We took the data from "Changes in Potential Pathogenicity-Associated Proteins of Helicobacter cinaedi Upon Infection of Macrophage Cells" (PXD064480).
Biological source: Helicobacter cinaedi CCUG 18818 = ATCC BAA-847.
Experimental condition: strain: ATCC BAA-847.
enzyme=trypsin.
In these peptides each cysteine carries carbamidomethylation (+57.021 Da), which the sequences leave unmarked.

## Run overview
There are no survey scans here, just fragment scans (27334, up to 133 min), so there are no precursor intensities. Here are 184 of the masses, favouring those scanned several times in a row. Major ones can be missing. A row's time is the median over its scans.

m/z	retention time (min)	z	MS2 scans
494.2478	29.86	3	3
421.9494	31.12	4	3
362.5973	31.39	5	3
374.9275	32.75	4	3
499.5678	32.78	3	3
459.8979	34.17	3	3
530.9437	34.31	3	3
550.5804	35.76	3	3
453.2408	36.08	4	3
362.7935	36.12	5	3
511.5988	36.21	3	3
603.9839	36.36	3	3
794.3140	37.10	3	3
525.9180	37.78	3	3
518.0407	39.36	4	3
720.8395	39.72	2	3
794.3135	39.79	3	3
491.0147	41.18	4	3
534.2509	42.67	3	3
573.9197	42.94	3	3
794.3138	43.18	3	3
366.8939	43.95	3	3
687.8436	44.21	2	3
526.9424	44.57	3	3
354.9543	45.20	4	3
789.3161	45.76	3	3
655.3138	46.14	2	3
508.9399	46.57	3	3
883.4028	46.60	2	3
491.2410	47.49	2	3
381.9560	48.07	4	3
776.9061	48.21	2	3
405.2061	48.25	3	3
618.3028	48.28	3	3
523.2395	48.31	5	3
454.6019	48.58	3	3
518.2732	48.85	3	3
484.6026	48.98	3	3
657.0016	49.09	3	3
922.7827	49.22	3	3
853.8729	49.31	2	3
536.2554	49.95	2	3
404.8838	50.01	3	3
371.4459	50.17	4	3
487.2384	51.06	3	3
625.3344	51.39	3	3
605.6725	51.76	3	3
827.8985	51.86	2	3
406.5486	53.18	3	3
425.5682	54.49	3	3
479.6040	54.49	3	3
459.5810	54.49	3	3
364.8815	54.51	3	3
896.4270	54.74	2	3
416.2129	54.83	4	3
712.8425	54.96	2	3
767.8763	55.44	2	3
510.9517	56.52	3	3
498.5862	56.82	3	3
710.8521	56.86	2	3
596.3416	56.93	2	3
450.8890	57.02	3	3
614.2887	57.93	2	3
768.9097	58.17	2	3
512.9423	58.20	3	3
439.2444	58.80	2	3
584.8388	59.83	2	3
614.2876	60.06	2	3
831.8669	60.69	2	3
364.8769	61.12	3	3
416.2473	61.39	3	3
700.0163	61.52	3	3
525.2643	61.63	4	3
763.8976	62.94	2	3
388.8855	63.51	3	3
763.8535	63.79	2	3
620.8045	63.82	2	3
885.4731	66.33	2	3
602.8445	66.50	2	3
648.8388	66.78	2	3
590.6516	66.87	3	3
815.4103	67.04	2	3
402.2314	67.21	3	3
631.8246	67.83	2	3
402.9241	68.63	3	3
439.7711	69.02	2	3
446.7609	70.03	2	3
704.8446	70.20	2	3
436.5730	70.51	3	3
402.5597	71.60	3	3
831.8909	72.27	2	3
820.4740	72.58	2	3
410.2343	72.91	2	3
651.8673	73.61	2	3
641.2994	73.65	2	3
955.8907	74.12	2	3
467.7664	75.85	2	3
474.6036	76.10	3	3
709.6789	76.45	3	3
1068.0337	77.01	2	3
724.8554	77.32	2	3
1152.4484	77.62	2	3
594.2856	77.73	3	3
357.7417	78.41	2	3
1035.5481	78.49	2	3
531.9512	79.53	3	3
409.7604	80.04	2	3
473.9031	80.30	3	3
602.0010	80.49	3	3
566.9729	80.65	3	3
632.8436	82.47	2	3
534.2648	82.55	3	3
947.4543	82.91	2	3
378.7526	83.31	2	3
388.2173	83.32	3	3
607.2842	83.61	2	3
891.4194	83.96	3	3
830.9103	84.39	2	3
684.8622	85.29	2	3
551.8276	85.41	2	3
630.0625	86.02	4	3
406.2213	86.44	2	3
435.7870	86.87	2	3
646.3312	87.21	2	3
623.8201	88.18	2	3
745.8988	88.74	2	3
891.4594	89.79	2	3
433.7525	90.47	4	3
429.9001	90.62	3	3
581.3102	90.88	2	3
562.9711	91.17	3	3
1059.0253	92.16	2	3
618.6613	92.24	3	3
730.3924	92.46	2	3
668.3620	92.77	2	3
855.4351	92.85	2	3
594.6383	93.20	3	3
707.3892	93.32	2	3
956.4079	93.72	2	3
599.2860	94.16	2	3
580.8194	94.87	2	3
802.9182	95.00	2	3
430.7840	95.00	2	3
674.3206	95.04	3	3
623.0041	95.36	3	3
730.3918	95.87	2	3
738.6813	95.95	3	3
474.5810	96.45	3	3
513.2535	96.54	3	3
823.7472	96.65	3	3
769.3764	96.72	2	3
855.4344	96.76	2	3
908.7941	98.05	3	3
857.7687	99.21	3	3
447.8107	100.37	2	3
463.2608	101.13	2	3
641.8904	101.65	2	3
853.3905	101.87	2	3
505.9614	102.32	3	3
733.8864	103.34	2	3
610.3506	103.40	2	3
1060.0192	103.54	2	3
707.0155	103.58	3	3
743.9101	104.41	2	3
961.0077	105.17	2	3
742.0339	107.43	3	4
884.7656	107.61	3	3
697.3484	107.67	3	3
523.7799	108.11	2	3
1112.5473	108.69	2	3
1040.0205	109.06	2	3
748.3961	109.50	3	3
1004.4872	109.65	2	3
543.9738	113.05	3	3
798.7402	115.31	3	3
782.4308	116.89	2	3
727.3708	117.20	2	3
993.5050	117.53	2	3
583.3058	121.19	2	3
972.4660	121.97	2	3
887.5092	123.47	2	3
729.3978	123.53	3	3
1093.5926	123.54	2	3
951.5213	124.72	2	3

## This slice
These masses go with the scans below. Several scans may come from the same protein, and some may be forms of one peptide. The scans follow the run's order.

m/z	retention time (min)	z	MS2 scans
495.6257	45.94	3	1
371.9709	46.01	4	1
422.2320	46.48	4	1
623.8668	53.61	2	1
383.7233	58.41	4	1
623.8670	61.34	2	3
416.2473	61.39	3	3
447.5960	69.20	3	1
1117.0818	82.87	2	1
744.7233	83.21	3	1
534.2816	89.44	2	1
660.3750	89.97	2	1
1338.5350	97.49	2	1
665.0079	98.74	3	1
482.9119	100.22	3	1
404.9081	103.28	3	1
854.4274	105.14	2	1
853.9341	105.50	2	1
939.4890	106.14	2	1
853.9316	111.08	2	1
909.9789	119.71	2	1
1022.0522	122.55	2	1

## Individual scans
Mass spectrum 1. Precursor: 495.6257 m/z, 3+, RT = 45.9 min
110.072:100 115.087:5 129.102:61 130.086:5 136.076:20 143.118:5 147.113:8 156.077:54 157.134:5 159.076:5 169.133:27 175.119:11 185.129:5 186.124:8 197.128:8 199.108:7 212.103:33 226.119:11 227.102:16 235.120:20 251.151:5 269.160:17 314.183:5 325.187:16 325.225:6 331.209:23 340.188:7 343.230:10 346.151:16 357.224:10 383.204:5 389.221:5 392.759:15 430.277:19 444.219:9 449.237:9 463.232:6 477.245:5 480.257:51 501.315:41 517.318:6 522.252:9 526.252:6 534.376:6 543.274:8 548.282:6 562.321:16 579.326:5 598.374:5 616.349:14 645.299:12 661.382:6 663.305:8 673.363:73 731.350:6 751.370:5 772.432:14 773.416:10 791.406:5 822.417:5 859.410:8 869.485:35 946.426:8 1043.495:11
First choice: KLM[Oxidation]KVPVGDAVVGR - 99%
Protein: ATP synthase subunit alpha (atpA, A0ABN0BD88)
Identified fragments: 673.363 -> y7; 501.315 -> y5; 869.485 -> y9; 331.209 -> y3; 430.277 -> y4; 772.432 -> y8; 616.349 -> y6; 175.119 -> y1; 357.224 -> b6++; 517.318 -> b4; 325.225 -> b3-CH4SO; 314.183 -> y3-NH3; 389.221 -> b3; 598.374 -> b5-H2O

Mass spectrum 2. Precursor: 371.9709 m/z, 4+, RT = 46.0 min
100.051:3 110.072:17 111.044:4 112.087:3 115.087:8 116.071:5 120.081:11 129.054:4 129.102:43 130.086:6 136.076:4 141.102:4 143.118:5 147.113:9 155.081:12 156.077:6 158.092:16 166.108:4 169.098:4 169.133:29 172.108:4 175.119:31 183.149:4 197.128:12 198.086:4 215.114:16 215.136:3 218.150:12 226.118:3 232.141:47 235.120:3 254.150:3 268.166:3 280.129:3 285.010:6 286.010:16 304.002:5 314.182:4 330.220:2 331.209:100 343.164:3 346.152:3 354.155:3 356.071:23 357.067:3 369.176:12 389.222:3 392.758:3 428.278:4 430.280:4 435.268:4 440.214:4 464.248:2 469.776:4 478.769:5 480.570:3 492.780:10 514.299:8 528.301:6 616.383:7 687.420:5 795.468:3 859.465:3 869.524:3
Same neutral mass as scan 1, at another charge and at about the same time. Recurring here: scan 1's b3, y1, y3 and y4.
First choice: KLM[Oxidation]KVPVGDAVVGR - 99%
Protein: ATP synthase subunit alpha (atpA, A0ABN0BD88)
Identified fragments: 331.209 -> y3; 232.141 -> y2; 175.119 -> y1; 169.133 -> int(VP-CO); 158.092 -> y1-NH3; 215.114 -> y2-NH3; 197.128 -> int(VP); 369.176 -> int(PVGD); 492.780 -> b9++; 616.383 -> b5; 528.301 -> b10++; 166.108 -> y3++; 314.182 -> y3-NH3; 430.280 -> y4; 440.214 -> int(PVGDA); 435.268 -> b8++; 254.150 -> int(PVG); 389.222 -> b3; 869.524 -> b8; 343.164 -> int(VGDA); 112.087 -> imm(R-NH3)

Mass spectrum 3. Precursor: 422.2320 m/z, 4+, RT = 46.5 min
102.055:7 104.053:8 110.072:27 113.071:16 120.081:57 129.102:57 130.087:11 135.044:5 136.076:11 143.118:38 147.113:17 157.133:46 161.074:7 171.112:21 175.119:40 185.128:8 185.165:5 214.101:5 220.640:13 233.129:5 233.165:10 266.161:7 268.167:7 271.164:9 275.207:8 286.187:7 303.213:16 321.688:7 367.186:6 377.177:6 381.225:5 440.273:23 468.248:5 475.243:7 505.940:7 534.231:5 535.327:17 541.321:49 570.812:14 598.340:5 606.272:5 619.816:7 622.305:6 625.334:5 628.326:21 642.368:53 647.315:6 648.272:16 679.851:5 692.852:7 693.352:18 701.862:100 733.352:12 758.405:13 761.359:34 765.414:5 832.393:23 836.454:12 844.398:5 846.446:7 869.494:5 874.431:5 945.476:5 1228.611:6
First choice: VALFDRDNITTHKR - 99%
Protein: Replication restart protein PriA (priA, A0AAI8ML91)
Identified fragments: 701.862 -> y11++; 120.081 -> imm(F); 642.368 -> y5; 541.321 -> y4; 157.133 -> int(AL-CO); 175.119 -> y1; 143.118 -> a2; 110.072 -> imm(H); 440.273 -> y3; 171.112 -> b2; 628.326 -> y10++; 693.352 -> y11-NH3++; 303.213 -> y2; 570.812 -> y9++; 758.405 -> y12++; 220.640 -> y3++; 271.164 -> y4++; 185.128 -> int(AL); 266.161 -> int(HK); 505.940 -> y12+++; 692.852 -> y11-H2O++; 286.187 -> y2-NH3; 619.816 -> y10-NH3++; 321.688 -> y5++; 869.494 -> y7; 534.231 -> int(FDRD); 468.248 -> y11+++

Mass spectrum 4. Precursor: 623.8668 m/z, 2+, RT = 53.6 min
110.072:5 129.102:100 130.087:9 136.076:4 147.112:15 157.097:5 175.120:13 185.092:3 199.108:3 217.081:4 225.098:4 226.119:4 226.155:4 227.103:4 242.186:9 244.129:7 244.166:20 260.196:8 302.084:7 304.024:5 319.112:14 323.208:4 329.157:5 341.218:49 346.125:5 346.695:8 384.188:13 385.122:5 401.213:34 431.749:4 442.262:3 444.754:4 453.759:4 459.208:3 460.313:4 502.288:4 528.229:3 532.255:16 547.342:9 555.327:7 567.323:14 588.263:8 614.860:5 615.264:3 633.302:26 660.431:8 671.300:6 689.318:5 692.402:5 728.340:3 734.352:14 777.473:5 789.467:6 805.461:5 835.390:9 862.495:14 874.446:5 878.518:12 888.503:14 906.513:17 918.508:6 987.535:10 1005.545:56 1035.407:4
First choice: IKSEEISSIIK - 99%
Protein: ATP synthase subunit alpha (atpA, A0ABN0BD88)
Identified fragments: 129.102 -> y1-H2O; 1005.545 -> y9; 147.112 -> y1; 567.323 -> y10++; 987.535 -> b9; 130.087 -> y1-NH3; 242.186 -> b2; 547.342 -> y5; 260.196 -> y2; 660.431 -> y6; 918.508 -> y8; 789.467 -> y7; 874.446 -> b8; 614.860 -> prec-H2O++; 346.125 -> int(SEE); 460.313 -> y4; 459.208 -> int(SEEI)

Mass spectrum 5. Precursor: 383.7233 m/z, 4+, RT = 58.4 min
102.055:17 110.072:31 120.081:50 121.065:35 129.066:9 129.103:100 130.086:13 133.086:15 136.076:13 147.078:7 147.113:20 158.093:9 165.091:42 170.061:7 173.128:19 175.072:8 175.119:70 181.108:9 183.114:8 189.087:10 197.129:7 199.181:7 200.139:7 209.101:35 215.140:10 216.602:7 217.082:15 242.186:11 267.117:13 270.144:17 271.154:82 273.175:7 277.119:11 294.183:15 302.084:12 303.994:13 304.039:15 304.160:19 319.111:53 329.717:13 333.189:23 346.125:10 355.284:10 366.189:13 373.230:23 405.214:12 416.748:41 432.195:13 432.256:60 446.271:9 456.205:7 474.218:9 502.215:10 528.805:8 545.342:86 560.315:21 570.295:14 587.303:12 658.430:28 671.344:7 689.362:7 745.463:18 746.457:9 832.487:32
Compared with scan 4, this peptide measures about 285.15 Da heavier. The peaks in common include that scan's b2. Shifted by that mass: that scan's y1 to 432.256 (y3 here), y2 to 545.342 (y4 here), y4 to 745.463 (y6 here), y5 to 832.487 (y7 here).
First choice: IKSEEISSIIKER - 99%
Protein: ATP synthase subunit alpha (atpA, A0ABN0BD88)
Identified fragments: 545.342 -> y4; 175.119 -> y1; 432.256 -> y3; 416.748 -> y7++; 832.487 -> y7; 658.430 -> y5; 373.230 -> y6++; 304.160 -> y2; 745.463 -> y6; 102.055 -> imm(E); 329.717 -> y5++; 587.303 -> b5; 242.186 -> b2; 346.125 -> int(SEE); 158.093 -> y1-NH3; 474.218 -> int(KSEE); 528.805 -> y9-H2O++; 273.175 -> y4++

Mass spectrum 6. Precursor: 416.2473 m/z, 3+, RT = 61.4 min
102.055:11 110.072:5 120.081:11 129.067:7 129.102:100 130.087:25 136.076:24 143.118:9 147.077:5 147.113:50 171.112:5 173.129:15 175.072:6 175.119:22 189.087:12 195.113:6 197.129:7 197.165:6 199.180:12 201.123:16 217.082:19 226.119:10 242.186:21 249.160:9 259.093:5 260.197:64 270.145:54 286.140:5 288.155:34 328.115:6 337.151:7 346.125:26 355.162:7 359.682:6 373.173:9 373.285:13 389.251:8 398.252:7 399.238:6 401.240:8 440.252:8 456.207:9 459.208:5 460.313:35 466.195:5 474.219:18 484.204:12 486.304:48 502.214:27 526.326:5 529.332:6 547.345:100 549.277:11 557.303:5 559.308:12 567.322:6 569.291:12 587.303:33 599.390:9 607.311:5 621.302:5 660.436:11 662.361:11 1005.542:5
Same neutral mass as scan 4, in a different charge state, but 8 min later. Shared peaks include that scan's b2, y1, y2, y4, y5, y9 and y10++.
First choice: IKSEEISSIIK - 99%
Protein: ATP synthase subunit alpha (atpA, A0ABN0BD88)
Identified fragments: 129.102 -> y1-H2O; 547.345 -> y5; 260.197 -> y2; 270.145 -> int(ISS-H2O); 147.113 -> y1; 460.313 -> y4; 288.155 -> int(ISS); 587.303 -> b5; 346.125 -> int(SEE); 130.087 -> y1-NH3; 242.186 -> b2; 474.219 -> int(KSEE); 569.291 -> b5-H2O; 559.308 -> a5; 102.055 -> imm(E); 440.252 -> b4-H2O; 401.240 -> int(ISSI); 328.115 -> int(SEE-H2O); 567.322 -> y10++; 529.332 -> y5-H2O; 459.208 -> int(SEEI); 1005.542 -> y9

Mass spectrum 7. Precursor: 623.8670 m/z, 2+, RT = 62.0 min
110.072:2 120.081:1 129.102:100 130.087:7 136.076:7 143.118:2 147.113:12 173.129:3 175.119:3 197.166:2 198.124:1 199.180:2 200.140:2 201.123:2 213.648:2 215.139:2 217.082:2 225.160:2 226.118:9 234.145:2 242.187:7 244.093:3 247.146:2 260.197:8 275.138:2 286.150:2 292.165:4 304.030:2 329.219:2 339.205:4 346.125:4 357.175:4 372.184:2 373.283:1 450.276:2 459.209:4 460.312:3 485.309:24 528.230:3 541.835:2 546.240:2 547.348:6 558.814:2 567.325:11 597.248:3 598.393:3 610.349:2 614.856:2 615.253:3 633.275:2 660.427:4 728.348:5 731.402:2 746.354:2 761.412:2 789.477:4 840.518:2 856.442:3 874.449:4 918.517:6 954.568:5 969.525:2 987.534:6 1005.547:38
Same precursor as scan 4, but 8 min later. Recurring here: that scan's y2, y4, y5, y6, y7, y8, y9 and y10++.
First choice: IKSEEISSIIK - 99%
Protein: ATP synthase subunit alpha (atpA, A0ABN0BD88)
Identified fragments: 129.102 -> y1-H2O; 1005.547 -> y9; 147.113 -> y1; 567.325 -> y10++; 260.197 -> y2; 242.187 -> b2; 130.087 -> y1-NH3; 987.534 -> b9; 547.348 -> y5; 918.517 -> y8; 660.427 -> y6; 874.449 -> b8; 459.209 -> int(SEEI); 346.125 -> int(SEE); 789.477 -> y7; 460.312 -> y4; 856.442 -> b8-H2O; 614.856 -> prec-H2O++; 969.525 -> b9-H2O; 225.160 -> b2-NH3; 329.219 -> b3; 558.814 -> y10-NH3++; 373.283 -> y3

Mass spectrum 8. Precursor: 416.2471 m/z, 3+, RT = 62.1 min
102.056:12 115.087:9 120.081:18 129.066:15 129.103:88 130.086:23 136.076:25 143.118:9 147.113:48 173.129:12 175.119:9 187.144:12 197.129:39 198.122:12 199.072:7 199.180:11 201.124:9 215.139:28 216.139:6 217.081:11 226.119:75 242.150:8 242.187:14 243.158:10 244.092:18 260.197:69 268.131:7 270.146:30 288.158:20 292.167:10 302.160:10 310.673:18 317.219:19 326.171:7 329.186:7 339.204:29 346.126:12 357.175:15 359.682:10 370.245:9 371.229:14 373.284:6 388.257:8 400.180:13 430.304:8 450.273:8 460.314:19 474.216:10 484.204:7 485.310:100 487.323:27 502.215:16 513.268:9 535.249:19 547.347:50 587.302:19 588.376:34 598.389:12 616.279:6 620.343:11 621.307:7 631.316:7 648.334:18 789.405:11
The same neutral mass as scan 7, in a different charge state and at about the same time. Recurring here: that scan's b2, y1, y2, y3, y4 and y5.
First choice: IKSEEISSIIK - 99%
Protein: ATP synthase subunit alpha (atpA, A0ABN0BD88)
Identified fragments: 129.103 -> y1-H2O; 260.197 -> y2; 547.347 -> y5; 147.113 -> y1; 270.146 -> int(ISS-H2O); 130.086 -> y1-NH3; 288.158 -> int(ISS); 460.314 -> y4; 587.302 -> b5; 242.187 -> b2; 102.056 -> imm(E); 187.144 -> y3++; 346.126 -> int(SEE); 373.284 -> y3
Further peaks fit a co-eluting peptide: YKNEIIPQLK (3+, m/z 415.91): 292.167 -> b2; 388.257 -> y3; 485.310 -> y4; 535.249 -> b4; 598.389 -> y5; 648.334 -> b5

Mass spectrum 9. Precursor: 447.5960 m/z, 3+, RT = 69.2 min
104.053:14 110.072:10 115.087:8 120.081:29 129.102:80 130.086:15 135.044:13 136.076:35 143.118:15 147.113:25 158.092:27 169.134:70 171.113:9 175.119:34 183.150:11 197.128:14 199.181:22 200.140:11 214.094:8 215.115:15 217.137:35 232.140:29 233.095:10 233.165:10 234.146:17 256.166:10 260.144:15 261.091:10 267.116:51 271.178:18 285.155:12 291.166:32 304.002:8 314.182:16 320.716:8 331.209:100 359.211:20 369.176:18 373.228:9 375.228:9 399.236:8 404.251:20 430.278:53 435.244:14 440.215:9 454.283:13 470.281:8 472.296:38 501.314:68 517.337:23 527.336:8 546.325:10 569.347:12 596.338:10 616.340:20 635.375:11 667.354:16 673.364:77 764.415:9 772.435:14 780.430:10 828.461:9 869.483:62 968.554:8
Relative to scan 2, the neutral mass is about 144.09 Da lighter. The peaks in common include scan 2's y1, y2, y3 and y4. Moved by the same mass: scan 2's b5 to 472.296 (b4 here).
First choice: LMKVPVGDAVVGR - 99%
Protein: ATP synthase subunit alpha (atpA, A0ABN0BD88)
Identified fragments: 331.209 -> y3; 673.364 -> y7; 169.134 -> int(VP-CO); 501.314 -> y5; 869.483 -> y9; 430.278 -> y4; 472.296 -> b4; 217.137 -> a2; 175.119 -> y1; 232.140 -> y2; 158.092 -> y1-NH3; 359.211 -> int(MKV); 616.340 -> y6; 369.176 -> int(PVGD); 314.182 -> y3-NH3; 143.118 -> int(AV-CO); 260.144 -> int(MK); 215.115 -> y2-NH3; 197.128 -> int(VP); 772.435 -> y8; 435.244 -> y9++; 104.053 -> imm(M); 454.283 -> b4-H2O; 569.347 -> b5; 256.166 -> int(VVG); 546.325 -> b11-H2O++; 373.228 -> b3; 440.215 -> int(PVGDA); 171.113 -> int(AV); 968.554 -> y10

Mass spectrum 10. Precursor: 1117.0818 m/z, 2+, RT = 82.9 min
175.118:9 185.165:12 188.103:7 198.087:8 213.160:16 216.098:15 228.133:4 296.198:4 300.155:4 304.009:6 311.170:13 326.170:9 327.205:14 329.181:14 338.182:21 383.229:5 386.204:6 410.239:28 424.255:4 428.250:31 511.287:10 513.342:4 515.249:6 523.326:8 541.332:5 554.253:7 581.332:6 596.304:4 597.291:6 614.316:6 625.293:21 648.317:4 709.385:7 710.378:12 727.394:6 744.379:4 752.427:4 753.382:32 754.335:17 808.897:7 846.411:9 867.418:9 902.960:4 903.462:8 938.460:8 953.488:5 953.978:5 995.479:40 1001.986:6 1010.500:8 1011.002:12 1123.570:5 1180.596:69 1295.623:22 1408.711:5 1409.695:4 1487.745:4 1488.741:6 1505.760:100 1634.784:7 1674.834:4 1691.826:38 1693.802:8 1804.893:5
First choice: VINTLGEPIDGKGAIEASEYR picked at isotope +1 - 99%
Protein: ATP synthase subunit alpha (atpA, A0ABN0BD88)
Identified fragments: 1505.760 -> y14; 1180.596 -> y11; 995.479 -> y9; 1691.826 -> y16; 753.382 -> y14++; 428.250 -> b4; 410.239 -> b4-H2O; 1295.623 -> y12; 625.293 -> y5; 338.182 -> y2; 754.335 -> y6; 213.160 -> b2; 216.098 -> int(NT); 327.205 -> b3; 329.181 -> int(INT); 311.170 -> int(INT-H2O); 185.165 -> a2; 710.378 -> b7-NH3; 1011.002 -> y19++ iso1; 511.287 -> int(PIDGK); 867.418 -> y7; 326.170 -> int(PID); 846.411 -> y16++; 175.118 -> y1; 1010.500 -> y19++; 938.460 -> y8; 198.087 -> int(NT-H2O); 903.462 -> y17++ iso1; 523.326 -> b5-H2O; 554.253 -> y4; 709.385 -> b7-H2O; 1634.784 -> y15; 808.897 -> y15-H2O++; 188.103 -> int(NT-CO); 727.394 -> b7; 1001.986 -> y19-NH3++; 581.332 -> b6-NH3; 1488.741 -> y14-NH3; 386.204 -> int(NTLG); 1123.570 -> y10; 953.488 -> y18++; 1408.711 -> y13; 1804.893 -> y17; 541.332 -> b5; 902.960 -> y17++; 648.317 -> y12++; 228.133 -> int(IN); 1487.745 -> y14-H2O; 744.379 -> y14-H2O++; 513.342 -> a5; 300.155 -> int(LGE)

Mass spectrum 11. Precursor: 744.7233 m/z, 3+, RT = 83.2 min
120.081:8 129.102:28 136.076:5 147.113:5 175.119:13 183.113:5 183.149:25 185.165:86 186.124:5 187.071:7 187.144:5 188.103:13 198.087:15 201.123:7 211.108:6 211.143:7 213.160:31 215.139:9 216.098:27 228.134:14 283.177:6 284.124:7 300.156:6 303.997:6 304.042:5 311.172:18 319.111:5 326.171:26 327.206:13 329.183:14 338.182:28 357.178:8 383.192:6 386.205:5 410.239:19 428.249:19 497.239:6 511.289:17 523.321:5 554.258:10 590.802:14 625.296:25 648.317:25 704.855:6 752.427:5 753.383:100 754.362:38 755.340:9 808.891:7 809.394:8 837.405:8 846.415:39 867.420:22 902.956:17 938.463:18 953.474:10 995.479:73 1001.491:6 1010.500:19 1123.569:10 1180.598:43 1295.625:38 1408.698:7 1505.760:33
First choice: VINTLGEPIDGKGAIEASEYR - 99%
Protein: ATP synthase subunit alpha (atpA, A0ABN0BD88)
Identified fragments: 753.383 -> y14++; 185.165 -> a2; 995.479 -> y9; 1180.598 -> y11; 846.415 -> y16++; 1295.625 -> y12; 1505.760 -> y14; 213.160 -> b2; 338.182 -> y2; 216.098 -> int(NT); 326.171 -> int(PID); 648.317 -> y12++; 183.149 -> int(PI-CO); 625.296 -> y5; 867.420 -> y7; 1010.500 -> y19++; 410.239 -> b4-H2O; 428.249 -> b4; 311.172 -> int(INT-H2O); 938.463 -> y8; 511.289 -> int(PIDGK); 902.956 -> y17++; 198.087 -> int(NT-H2O); 228.134 -> int(IN); 590.802 -> y11++; 329.183 -> int(INT); 327.206 -> b3; 188.103 -> int(NT-CO); 175.119 -> y1; 554.258 -> y4; 953.474 -> y18++; 1123.569 -> y10; 215.139 -> int(TL); 837.405 -> y16-H2O++; 809.394 -> y15-NH3++; 211.143 -> int(PI); 808.891 -> y15-H2O++; 187.071 -> int(GE); 284.124 -> int(GEP); 1408.698 -> y13; 300.156 -> int(LGE); 1001.491 -> y19-H2O++; 383.192 -> int(PIDG); 704.855 -> y13++; 186.124 -> int(GK); 187.144 -> int(TL-CO); 523.321 -> b5-H2O; 386.205 -> int(NTLG); 136.076 -> imm(Y)

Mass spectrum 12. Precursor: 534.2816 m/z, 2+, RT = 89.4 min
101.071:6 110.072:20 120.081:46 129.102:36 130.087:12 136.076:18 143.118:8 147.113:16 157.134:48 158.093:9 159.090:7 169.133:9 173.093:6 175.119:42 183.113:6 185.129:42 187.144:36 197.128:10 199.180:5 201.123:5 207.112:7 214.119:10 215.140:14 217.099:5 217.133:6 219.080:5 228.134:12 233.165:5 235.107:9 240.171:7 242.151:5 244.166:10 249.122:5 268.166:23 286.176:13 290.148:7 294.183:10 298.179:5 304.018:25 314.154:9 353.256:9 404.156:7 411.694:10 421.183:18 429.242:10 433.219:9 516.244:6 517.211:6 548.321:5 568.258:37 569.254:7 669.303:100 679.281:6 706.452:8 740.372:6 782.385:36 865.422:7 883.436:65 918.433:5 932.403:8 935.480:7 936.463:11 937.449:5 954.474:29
First choice: LATLTFMDR - 99%
Protein: Replication restart protein PriA (priA, A0AAI8ML91)
Identified fragments: 669.303 -> y5; 883.436 -> y7; 157.134 -> a2; 120.081 -> imm(F); 175.119 -> y1; 185.129 -> b2; 568.258 -> y4; 782.385 -> y6; 187.144 -> int(TL-CO); 954.474 -> y8; 268.166 -> b3-H2O; 421.183 -> y3; 215.140 -> int(TL); 286.176 -> b3; 936.463 -> y8-H2O; 197.128 -> int(TL-H2O); 433.219 -> y7-H2O++; 158.093 -> y1-NH3; 290.148 -> y2; 865.422 -> y7-H2O; 404.156 -> y3-NH3; 173.093 -> int(AT); 937.449 -> y8-NH3; 249.122 -> int(TF)

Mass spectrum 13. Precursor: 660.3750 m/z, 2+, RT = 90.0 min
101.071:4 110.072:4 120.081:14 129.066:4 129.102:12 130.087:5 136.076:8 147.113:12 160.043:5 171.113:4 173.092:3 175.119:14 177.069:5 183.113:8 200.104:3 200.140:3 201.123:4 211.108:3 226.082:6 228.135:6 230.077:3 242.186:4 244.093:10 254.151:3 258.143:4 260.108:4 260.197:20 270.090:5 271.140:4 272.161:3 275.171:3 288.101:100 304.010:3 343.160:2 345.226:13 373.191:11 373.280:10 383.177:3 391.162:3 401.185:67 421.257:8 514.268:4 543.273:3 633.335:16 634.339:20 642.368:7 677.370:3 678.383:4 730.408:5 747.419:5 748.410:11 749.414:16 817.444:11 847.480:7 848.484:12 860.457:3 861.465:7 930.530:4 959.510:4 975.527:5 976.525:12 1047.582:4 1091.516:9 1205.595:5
First choice: IGTAQVANFLQR picked at isotope +2 - 80%; alternatively none of these - 20%
Protein: Replication restart protein PriA (priA, A0AAI8ML91), if the peptide is right
Identified fragments: 749.414 -> y6 iso1; 120.081 -> imm(F); 175.119 -> y1; 848.484 -> y7 iso1; 976.525 -> y8 iso1; 748.410 -> y6; 847.480 -> y7; 975.527 -> y8; 171.113 -> b2; 101.071 -> imm(Q); 254.151 -> b3-H2O; 677.370 -> y5; 272.161 -> b3

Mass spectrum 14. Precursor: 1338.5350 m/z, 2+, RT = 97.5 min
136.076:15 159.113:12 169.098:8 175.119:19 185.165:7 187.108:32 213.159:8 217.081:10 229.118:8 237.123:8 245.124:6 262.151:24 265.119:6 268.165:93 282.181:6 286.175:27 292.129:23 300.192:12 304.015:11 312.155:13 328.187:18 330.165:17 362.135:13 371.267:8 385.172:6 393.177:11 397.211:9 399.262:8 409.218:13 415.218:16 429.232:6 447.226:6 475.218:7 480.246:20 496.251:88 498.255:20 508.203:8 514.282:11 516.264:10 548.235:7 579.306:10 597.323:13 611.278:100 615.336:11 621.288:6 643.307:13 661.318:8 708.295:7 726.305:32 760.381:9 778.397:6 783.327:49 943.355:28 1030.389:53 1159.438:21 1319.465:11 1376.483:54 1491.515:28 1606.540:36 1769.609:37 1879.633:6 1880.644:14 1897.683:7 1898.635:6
First choice: none found

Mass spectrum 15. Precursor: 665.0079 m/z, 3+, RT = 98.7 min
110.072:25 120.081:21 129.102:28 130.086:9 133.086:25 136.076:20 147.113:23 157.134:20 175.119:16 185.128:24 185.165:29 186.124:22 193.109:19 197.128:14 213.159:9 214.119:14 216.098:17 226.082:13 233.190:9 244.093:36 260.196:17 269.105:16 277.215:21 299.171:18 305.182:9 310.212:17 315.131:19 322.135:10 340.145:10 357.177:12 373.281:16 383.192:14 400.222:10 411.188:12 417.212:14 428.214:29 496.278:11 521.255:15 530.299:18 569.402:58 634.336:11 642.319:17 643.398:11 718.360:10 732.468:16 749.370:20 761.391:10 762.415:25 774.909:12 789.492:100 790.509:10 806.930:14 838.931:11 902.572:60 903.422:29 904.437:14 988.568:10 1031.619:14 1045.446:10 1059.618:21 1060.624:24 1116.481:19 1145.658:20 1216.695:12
First choice: ERIENFNINIDISETGK picked at isotope +1 - 90%
Protein: ATP synthase subunit alpha (atpA, A0ABN0BD88)
Identified fragments: 903.422 -> b7; 129.102 -> y1-H2O; 147.113 -> y1; 186.124 -> y2-H2O; 120.081 -> imm(F); 749.370 -> y7; 642.319 -> b5; 521.255 -> y5; 634.336 -> y6; 305.182 -> y3; 130.086 -> y1-NH3

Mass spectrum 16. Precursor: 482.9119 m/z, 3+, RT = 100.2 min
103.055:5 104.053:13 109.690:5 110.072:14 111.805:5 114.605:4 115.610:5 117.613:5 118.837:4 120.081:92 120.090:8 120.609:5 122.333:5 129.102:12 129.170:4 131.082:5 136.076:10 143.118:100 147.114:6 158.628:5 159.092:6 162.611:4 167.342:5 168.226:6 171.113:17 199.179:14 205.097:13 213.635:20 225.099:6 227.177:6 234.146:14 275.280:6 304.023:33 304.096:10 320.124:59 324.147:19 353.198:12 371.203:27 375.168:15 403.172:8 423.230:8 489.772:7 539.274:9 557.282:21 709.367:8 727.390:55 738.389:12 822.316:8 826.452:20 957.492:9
First choice: AVFGDMVGIWHSK - 99%
Protein: Replication restart protein PriA (priA, A0AAI8ML91)
Identified fragments: 143.118 -> a2; 120.081 -> imm(F); 320.124 -> int(FGD); 727.390 -> y6; 371.203 -> y3; 557.282 -> y4; 826.452 -> y7; 324.147 -> int(WH); 171.113 -> b2; 110.072 -> imm(H); 234.146 -> y2; 104.053 -> imm(M); 205.097 -> int(FG); 129.102 -> y1-H2O; 353.198 -> y3-H2O; 304.096 -> int(GDM); 539.274 -> y4-H2O; 957.492 -> y8; 709.367 -> y6-H2O; 147.114 -> y1; 159.092 -> imm(W); 225.099 -> int(HS)

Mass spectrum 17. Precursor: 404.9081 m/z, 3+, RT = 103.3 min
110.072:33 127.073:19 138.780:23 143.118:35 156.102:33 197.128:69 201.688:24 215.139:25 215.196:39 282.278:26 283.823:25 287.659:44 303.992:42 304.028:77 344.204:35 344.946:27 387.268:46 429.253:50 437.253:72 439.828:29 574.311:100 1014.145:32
First choice: ELLGLLHYVR - 90%
Protein: Replication restart protein PriA (priA, A0AAI8ML91)
Identified fragments: 574.311 -> y4; 437.253 -> y3; 429.253 -> y7++; 287.659 -> y4++; 344.204 -> y5++; 110.072 -> imm(H); 215.139 -> a2

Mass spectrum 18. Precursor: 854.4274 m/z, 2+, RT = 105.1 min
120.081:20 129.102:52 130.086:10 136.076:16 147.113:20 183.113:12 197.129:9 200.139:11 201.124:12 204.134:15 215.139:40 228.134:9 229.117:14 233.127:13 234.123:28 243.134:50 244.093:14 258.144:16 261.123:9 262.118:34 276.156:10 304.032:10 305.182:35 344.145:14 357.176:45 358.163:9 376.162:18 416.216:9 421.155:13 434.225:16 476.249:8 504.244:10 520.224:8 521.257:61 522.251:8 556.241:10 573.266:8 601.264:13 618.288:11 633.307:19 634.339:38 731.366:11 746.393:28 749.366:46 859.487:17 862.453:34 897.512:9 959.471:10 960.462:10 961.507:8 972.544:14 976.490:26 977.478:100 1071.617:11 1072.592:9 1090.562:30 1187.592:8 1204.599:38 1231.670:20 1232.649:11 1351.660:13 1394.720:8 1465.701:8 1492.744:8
First choice: IENFNIN[Deamidated]IDISETGK - 99%
Protein: ATP synthase subunit alpha (atpA, A0ABN0BD88)
Identified fragments: 977.478 -> y9; 521.257 -> y5; 129.102 -> y1-H2O; 243.134 -> b2; 749.366 -> y7; 357.176 -> b3; 215.139 -> a2; 1204.599 -> y11; 634.339 -> y6; 305.182 -> y3; 862.453 -> y8; 262.118 -> int(NF); 1090.562 -> y10; 234.123 -> int(NF-CO); 120.081 -> imm(F); 147.113 -> y1; 376.162 -> int(NFN); 434.225 -> y4; 204.134 -> y2; 344.145 -> int(N[Deamidated]ID); 229.117 -> int(IN[Deamidated]); 244.093 -> int(EN); 601.264 -> b5-NH3; 1351.660 -> y12; 201.124 -> int(IS); 183.113 -> int(IS-H2O); 200.139 -> int(NI-CO); 618.288 -> b5; 731.366 -> b6; 960.462 -> y9-NH3; 504.244 -> b4; 130.086 -> y1-NH3; 416.216 -> y4-H2O; 228.134 -> int(NI); 476.249 -> a4; 1187.592 -> b10; 1465.701 -> y13

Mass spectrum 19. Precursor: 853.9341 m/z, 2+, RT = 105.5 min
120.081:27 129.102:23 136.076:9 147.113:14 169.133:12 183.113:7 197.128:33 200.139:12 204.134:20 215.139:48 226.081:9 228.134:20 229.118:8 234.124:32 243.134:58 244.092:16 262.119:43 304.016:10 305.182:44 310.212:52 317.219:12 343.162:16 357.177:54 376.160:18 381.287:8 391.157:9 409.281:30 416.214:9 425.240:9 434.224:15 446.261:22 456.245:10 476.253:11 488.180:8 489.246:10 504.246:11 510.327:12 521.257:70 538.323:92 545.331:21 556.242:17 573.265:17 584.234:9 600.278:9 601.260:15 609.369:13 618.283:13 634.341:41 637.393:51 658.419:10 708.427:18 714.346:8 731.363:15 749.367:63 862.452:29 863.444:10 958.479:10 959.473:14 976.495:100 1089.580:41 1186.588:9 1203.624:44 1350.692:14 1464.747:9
Compared with scan 18, the neutral mass is about 0.99 Da lighter. The peaks in common include that scan's y1, y2, y3, y4, y5, y6, y7 and y8. Shifted by that mass: scan 18's y9 to 976.495, y10 to 1089.580, y11 to 1203.624, y12 to 1350.692.
First choice: IENFNINIDISETGK - 99%
Protein: ATP synthase subunit alpha (atpA, A0ABN0BD88)
Identified fragments: 976.495 -> y9; 521.257 -> y5; 749.367 -> y7; 243.134 -> b2; 357.177 -> b3; 215.139 -> a2; 1203.624 -> y11; 305.182 -> y3; 262.119 -> int(NF); 1089.580 -> y10; 634.341 -> y6; 234.124 -> int(NF-CO); 862.452 -> y8; 120.081 -> imm(F); 129.102 -> y1-H2O; 228.134 -> int(NI); 204.134 -> y2; 376.160 -> int(NFN); 343.162 -> int(NID); 244.092 -> int(EN); 601.260 -> b5-NH3; 434.224 -> y4; 1350.692 -> y12; 147.113 -> y1; 959.473 -> y9-NH3; 618.283 -> b5; 200.139 -> int(NI-CO); 504.246 -> b4; 476.253 -> a4; 456.245 -> int(INID); 489.246 -> int(NFNI); 958.479 -> y9-H2O; 226.081 -> int(EN-H2O); 416.214 -> y4-H2O; 600.278 -> b5-H2O; 714.346 -> b6-NH3; 229.118 -> int(ID)

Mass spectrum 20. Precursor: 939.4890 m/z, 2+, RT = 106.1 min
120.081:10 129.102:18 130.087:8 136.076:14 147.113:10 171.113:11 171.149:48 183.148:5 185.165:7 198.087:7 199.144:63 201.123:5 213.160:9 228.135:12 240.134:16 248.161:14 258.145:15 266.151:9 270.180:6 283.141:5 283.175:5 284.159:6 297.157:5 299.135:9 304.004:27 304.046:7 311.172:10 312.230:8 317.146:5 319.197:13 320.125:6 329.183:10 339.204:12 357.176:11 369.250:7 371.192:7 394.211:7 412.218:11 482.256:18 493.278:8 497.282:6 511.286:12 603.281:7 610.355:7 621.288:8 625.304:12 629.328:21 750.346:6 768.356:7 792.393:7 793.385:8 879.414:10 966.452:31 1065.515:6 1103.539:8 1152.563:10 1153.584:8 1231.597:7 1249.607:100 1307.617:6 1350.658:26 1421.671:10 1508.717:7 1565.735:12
First choice: VVLGSATPSVSSYFYATK picked at isotope +1 - 99%
Protein: Replication restart protein PriA (priA, A0AAI8ML91)
Identified fragments: 1249.607 -> y11; 199.144 -> b2; 171.149 -> a2; 966.452 -> y8; 1350.658 -> y12; 629.328 -> y5; 129.102 -> y1-H2O; 482.256 -> y4; 240.134 -> int(LGS-H2O); 258.145 -> int(LGS); 248.161 -> y2; 136.076 -> imm(Y); 319.197 -> y3; 625.304 -> y11++; 1565.735 -> y15; 171.113 -> int(LG); 357.176 -> int(SATP); 879.414 -> y7; 120.081 -> imm(F); 147.113 -> y1; 1421.671 -> y13; 1152.563 -> y10; 329.183 -> int(LGSA); 266.151 -> int(PSV-H2O); 213.160 -> int(VL); 621.288 -> int(PSVSSY); 312.230 -> b3; 130.087 -> y1-NH3; 610.355 -> b7-H2O; 1231.597 -> y11-H2O; 185.165 -> int(VL-CO); 792.393 -> y6; 371.192 -> int(PSVS); 1508.717 -> y14; 369.250 -> b4; 270.180 -> int(VLG); 284.159 -> int(PSV); 1065.515 -> y9; 317.146 -> int(GSAT)

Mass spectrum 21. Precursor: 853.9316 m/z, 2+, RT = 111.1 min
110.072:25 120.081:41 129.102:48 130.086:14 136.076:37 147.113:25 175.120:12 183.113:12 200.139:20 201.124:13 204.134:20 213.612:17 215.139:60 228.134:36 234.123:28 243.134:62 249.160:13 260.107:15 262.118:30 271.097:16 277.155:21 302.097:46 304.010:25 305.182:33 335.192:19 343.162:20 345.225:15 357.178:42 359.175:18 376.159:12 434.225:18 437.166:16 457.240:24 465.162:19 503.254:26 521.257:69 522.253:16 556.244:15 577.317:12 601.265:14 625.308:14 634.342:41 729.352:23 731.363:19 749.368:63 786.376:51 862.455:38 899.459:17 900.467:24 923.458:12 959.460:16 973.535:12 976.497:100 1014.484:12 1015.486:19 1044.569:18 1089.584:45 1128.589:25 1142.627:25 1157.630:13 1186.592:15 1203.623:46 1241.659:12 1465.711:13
Same precursor as scan 19, but 6 min later. The peaks in common include scan 19's y4, y5, y6, y7, y8, y9, y10 and y11.
First choice: IENFNINIDISETGK - 99%
Protein: ATP synthase subunit alpha (atpA, A0ABN0BD88)
Identified fragments: 976.497 -> y9; 521.257 -> y5; 749.368 -> y7; 243.134 -> b2; 215.139 -> a2; 129.102 -> y1-H2O; 1203.623 -> y11; 1089.584 -> y10; 357.178 -> b3; 634.342 -> y6; 120.081 -> imm(F); 862.455 -> y8; 228.134 -> int(NI); 305.182 -> y3; 262.118 -> int(NF); 234.123 -> int(NF-CO); 147.113 -> y1; 204.134 -> y2; 343.162 -> int(NID); 200.139 -> int(NI-CO); 434.225 -> y4; 130.086 -> y1-NH3; 601.265 -> b5-NH3; 201.124 -> int(IS); 376.159 -> int(NFN); 183.113 -> int(IS-H2O)

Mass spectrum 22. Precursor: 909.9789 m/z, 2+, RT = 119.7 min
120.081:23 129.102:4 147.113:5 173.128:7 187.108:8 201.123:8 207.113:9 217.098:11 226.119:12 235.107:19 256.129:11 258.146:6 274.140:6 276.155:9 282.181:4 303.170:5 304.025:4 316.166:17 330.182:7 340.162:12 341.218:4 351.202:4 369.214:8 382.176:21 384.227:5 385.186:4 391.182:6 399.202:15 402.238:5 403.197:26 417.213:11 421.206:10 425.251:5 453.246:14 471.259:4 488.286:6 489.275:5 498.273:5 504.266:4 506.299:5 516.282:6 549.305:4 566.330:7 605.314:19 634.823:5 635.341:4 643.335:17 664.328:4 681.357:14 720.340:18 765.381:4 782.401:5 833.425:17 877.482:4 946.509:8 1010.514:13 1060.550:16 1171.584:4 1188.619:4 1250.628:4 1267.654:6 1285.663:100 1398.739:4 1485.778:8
First choice: FSVSLPQNLLDTLDEK - 99%
Protein: Putative nickel-responsive regulator (HCBAA847_0534, A0AAI8QFN4)
Identified fragments: 1285.663 -> y11; 403.197 -> b4-H2O; 120.081 -> imm(F); 235.107 -> b2; 605.314 -> y5; 720.340 -> y6; 316.166 -> b3-H2O; 643.335 -> y11++; 833.425 -> y7; 1060.550 -> y9; 681.357 -> int(PQNLLD); 453.246 -> int(LPQN); 340.162 -> int(PQN); 226.119 -> int(PQ); 256.129 -> int(SVS-H2O); 217.098 -> b2-H2O; 421.206 -> b4; 276.155 -> y2; 207.113 -> a2; 1485.778 -> y13; 946.509 -> y8; 187.108 -> int(SV); 201.123 -> int(SL); 173.128 -> int(SL-CO); 566.330 -> int(PQNLL); 1267.654 -> y11-H2O; 258.146 -> y2-H2O; 391.182 -> y3; 274.140 -> int(SVS); 516.282 -> b5-H2O; 634.823 -> y11-NH3++; 147.113 -> y1; 341.218 -> int(NLL); 1171.584 -> y10-NH3; 1188.619 -> y10; 129.102 -> y1-H2O; 504.266 -> y4; 1398.739 -> y12

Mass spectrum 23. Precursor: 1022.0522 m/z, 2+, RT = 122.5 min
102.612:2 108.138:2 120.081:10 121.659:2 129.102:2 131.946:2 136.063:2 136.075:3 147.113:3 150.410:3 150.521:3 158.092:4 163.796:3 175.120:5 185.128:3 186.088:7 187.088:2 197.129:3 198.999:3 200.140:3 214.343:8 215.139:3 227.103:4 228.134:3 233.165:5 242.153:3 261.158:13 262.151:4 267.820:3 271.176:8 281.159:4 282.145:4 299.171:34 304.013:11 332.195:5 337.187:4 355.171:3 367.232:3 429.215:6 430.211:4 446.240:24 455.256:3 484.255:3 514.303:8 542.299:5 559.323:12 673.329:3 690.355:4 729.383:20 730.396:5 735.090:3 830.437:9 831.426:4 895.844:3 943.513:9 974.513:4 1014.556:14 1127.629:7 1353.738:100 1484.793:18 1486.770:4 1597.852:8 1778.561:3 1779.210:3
First choice: NALFLMPEIALTPQIESR - 99%
Protein: Replication restart protein PriA (priA, A0AAI8ML91)
Identified fragments: 1353.738 -> y12; 299.171 -> b3; 446.240 -> b4; 729.383 -> y6; 1484.793 -> y13; 1014.556 -> y9; 261.158 -> int(LF); 559.323 -> b5; 120.081 -> imm(F); 830.437 -> y7; 943.513 -> y8; 1597.852 -> y14; 271.176 -> a3; 186.088 -> b2; 1127.629 -> y10; 429.215 -> b4-NH3; 233.165 -> int(LF-CO); 332.195 -> int(ALF); 542.299 -> b5-NH3; 175.120 -> y1; 158.092 -> a2; 262.151 -> y2; 227.103 -> int(PE); 690.355 -> b6; 282.145 -> b3-NH3; 281.159 -> b3-H2O; 673.329 -> b6-NH3; 197.129 -> int(LT-H2O); 215.139 -> int(LT); 185.128 -> int(AL)

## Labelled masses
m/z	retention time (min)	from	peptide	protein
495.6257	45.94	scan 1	KLM[Oxidation]KVPVGDAVVGR	atpA
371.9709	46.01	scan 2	KLM[Oxidation]KVPVGDAVVGR	atpA
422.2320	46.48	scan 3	VALFDRDNITTHKR	priA
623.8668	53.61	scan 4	IKSEEISSIIK	atpA
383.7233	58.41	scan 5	IKSEEISSIIKER	atpA
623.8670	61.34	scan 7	IKSEEISSIIK	atpA
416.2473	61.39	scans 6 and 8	IKSEEISSIIK	atpA
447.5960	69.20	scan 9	LMKVPVGDAVVGR	atpA
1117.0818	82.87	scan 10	VINTLGEPIDGKGAIEASEYR picked at isotope +1	atpA
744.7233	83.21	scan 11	VINTLGEPIDGKGAIEASEYR	atpA
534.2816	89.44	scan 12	LATLTFMDR	priA
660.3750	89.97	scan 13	IGTAQVANFLQR picked at isotope +2 (uncertain)	priA, if the peptide is right
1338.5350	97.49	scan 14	unknown	-
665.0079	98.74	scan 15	ERIENFNINIDISETGK picked at isotope +1	atpA
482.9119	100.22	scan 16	AVFGDMVGIWHSK	priA
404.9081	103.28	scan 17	ELLGLLHYVR	priA
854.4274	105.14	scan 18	IENFNIN[Deamidated]IDISETGK	atpA
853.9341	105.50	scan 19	IENFNINIDISETGK	atpA
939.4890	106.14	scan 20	VVLGSATPSVSSYFYATK picked at isotope +1	priA
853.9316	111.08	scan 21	IENFNINIDISETGK	atpA
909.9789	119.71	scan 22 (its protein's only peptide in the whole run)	FSVSLPQNLLDTLDEK	Putative nickel-responsive regulator (A0AAI8QFN4) (rests on one peptide)
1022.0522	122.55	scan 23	NALFLMPEIALTPQIESR	priA

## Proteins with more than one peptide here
- Scans 1, 2, 4, 5, 6, 7, 8, 9, 10, 11, 15, 18, 19 and 21: 7 peptides of ATP synthase subunit alpha (atpA, A0ABN0BD88). These scans cover residues 5-32 and 95-129 of its 504 residues.
- Scans 3, 12, 16, 17, 20 and 23: 6 peptides of Replication restart protein PriA (priA, A0AAI8ML91). These scans cover residues 162-179, 182-194, 267-284, 425-438, 549-557 and 611-620 of its 637 residues. Scan 13 may belong here too.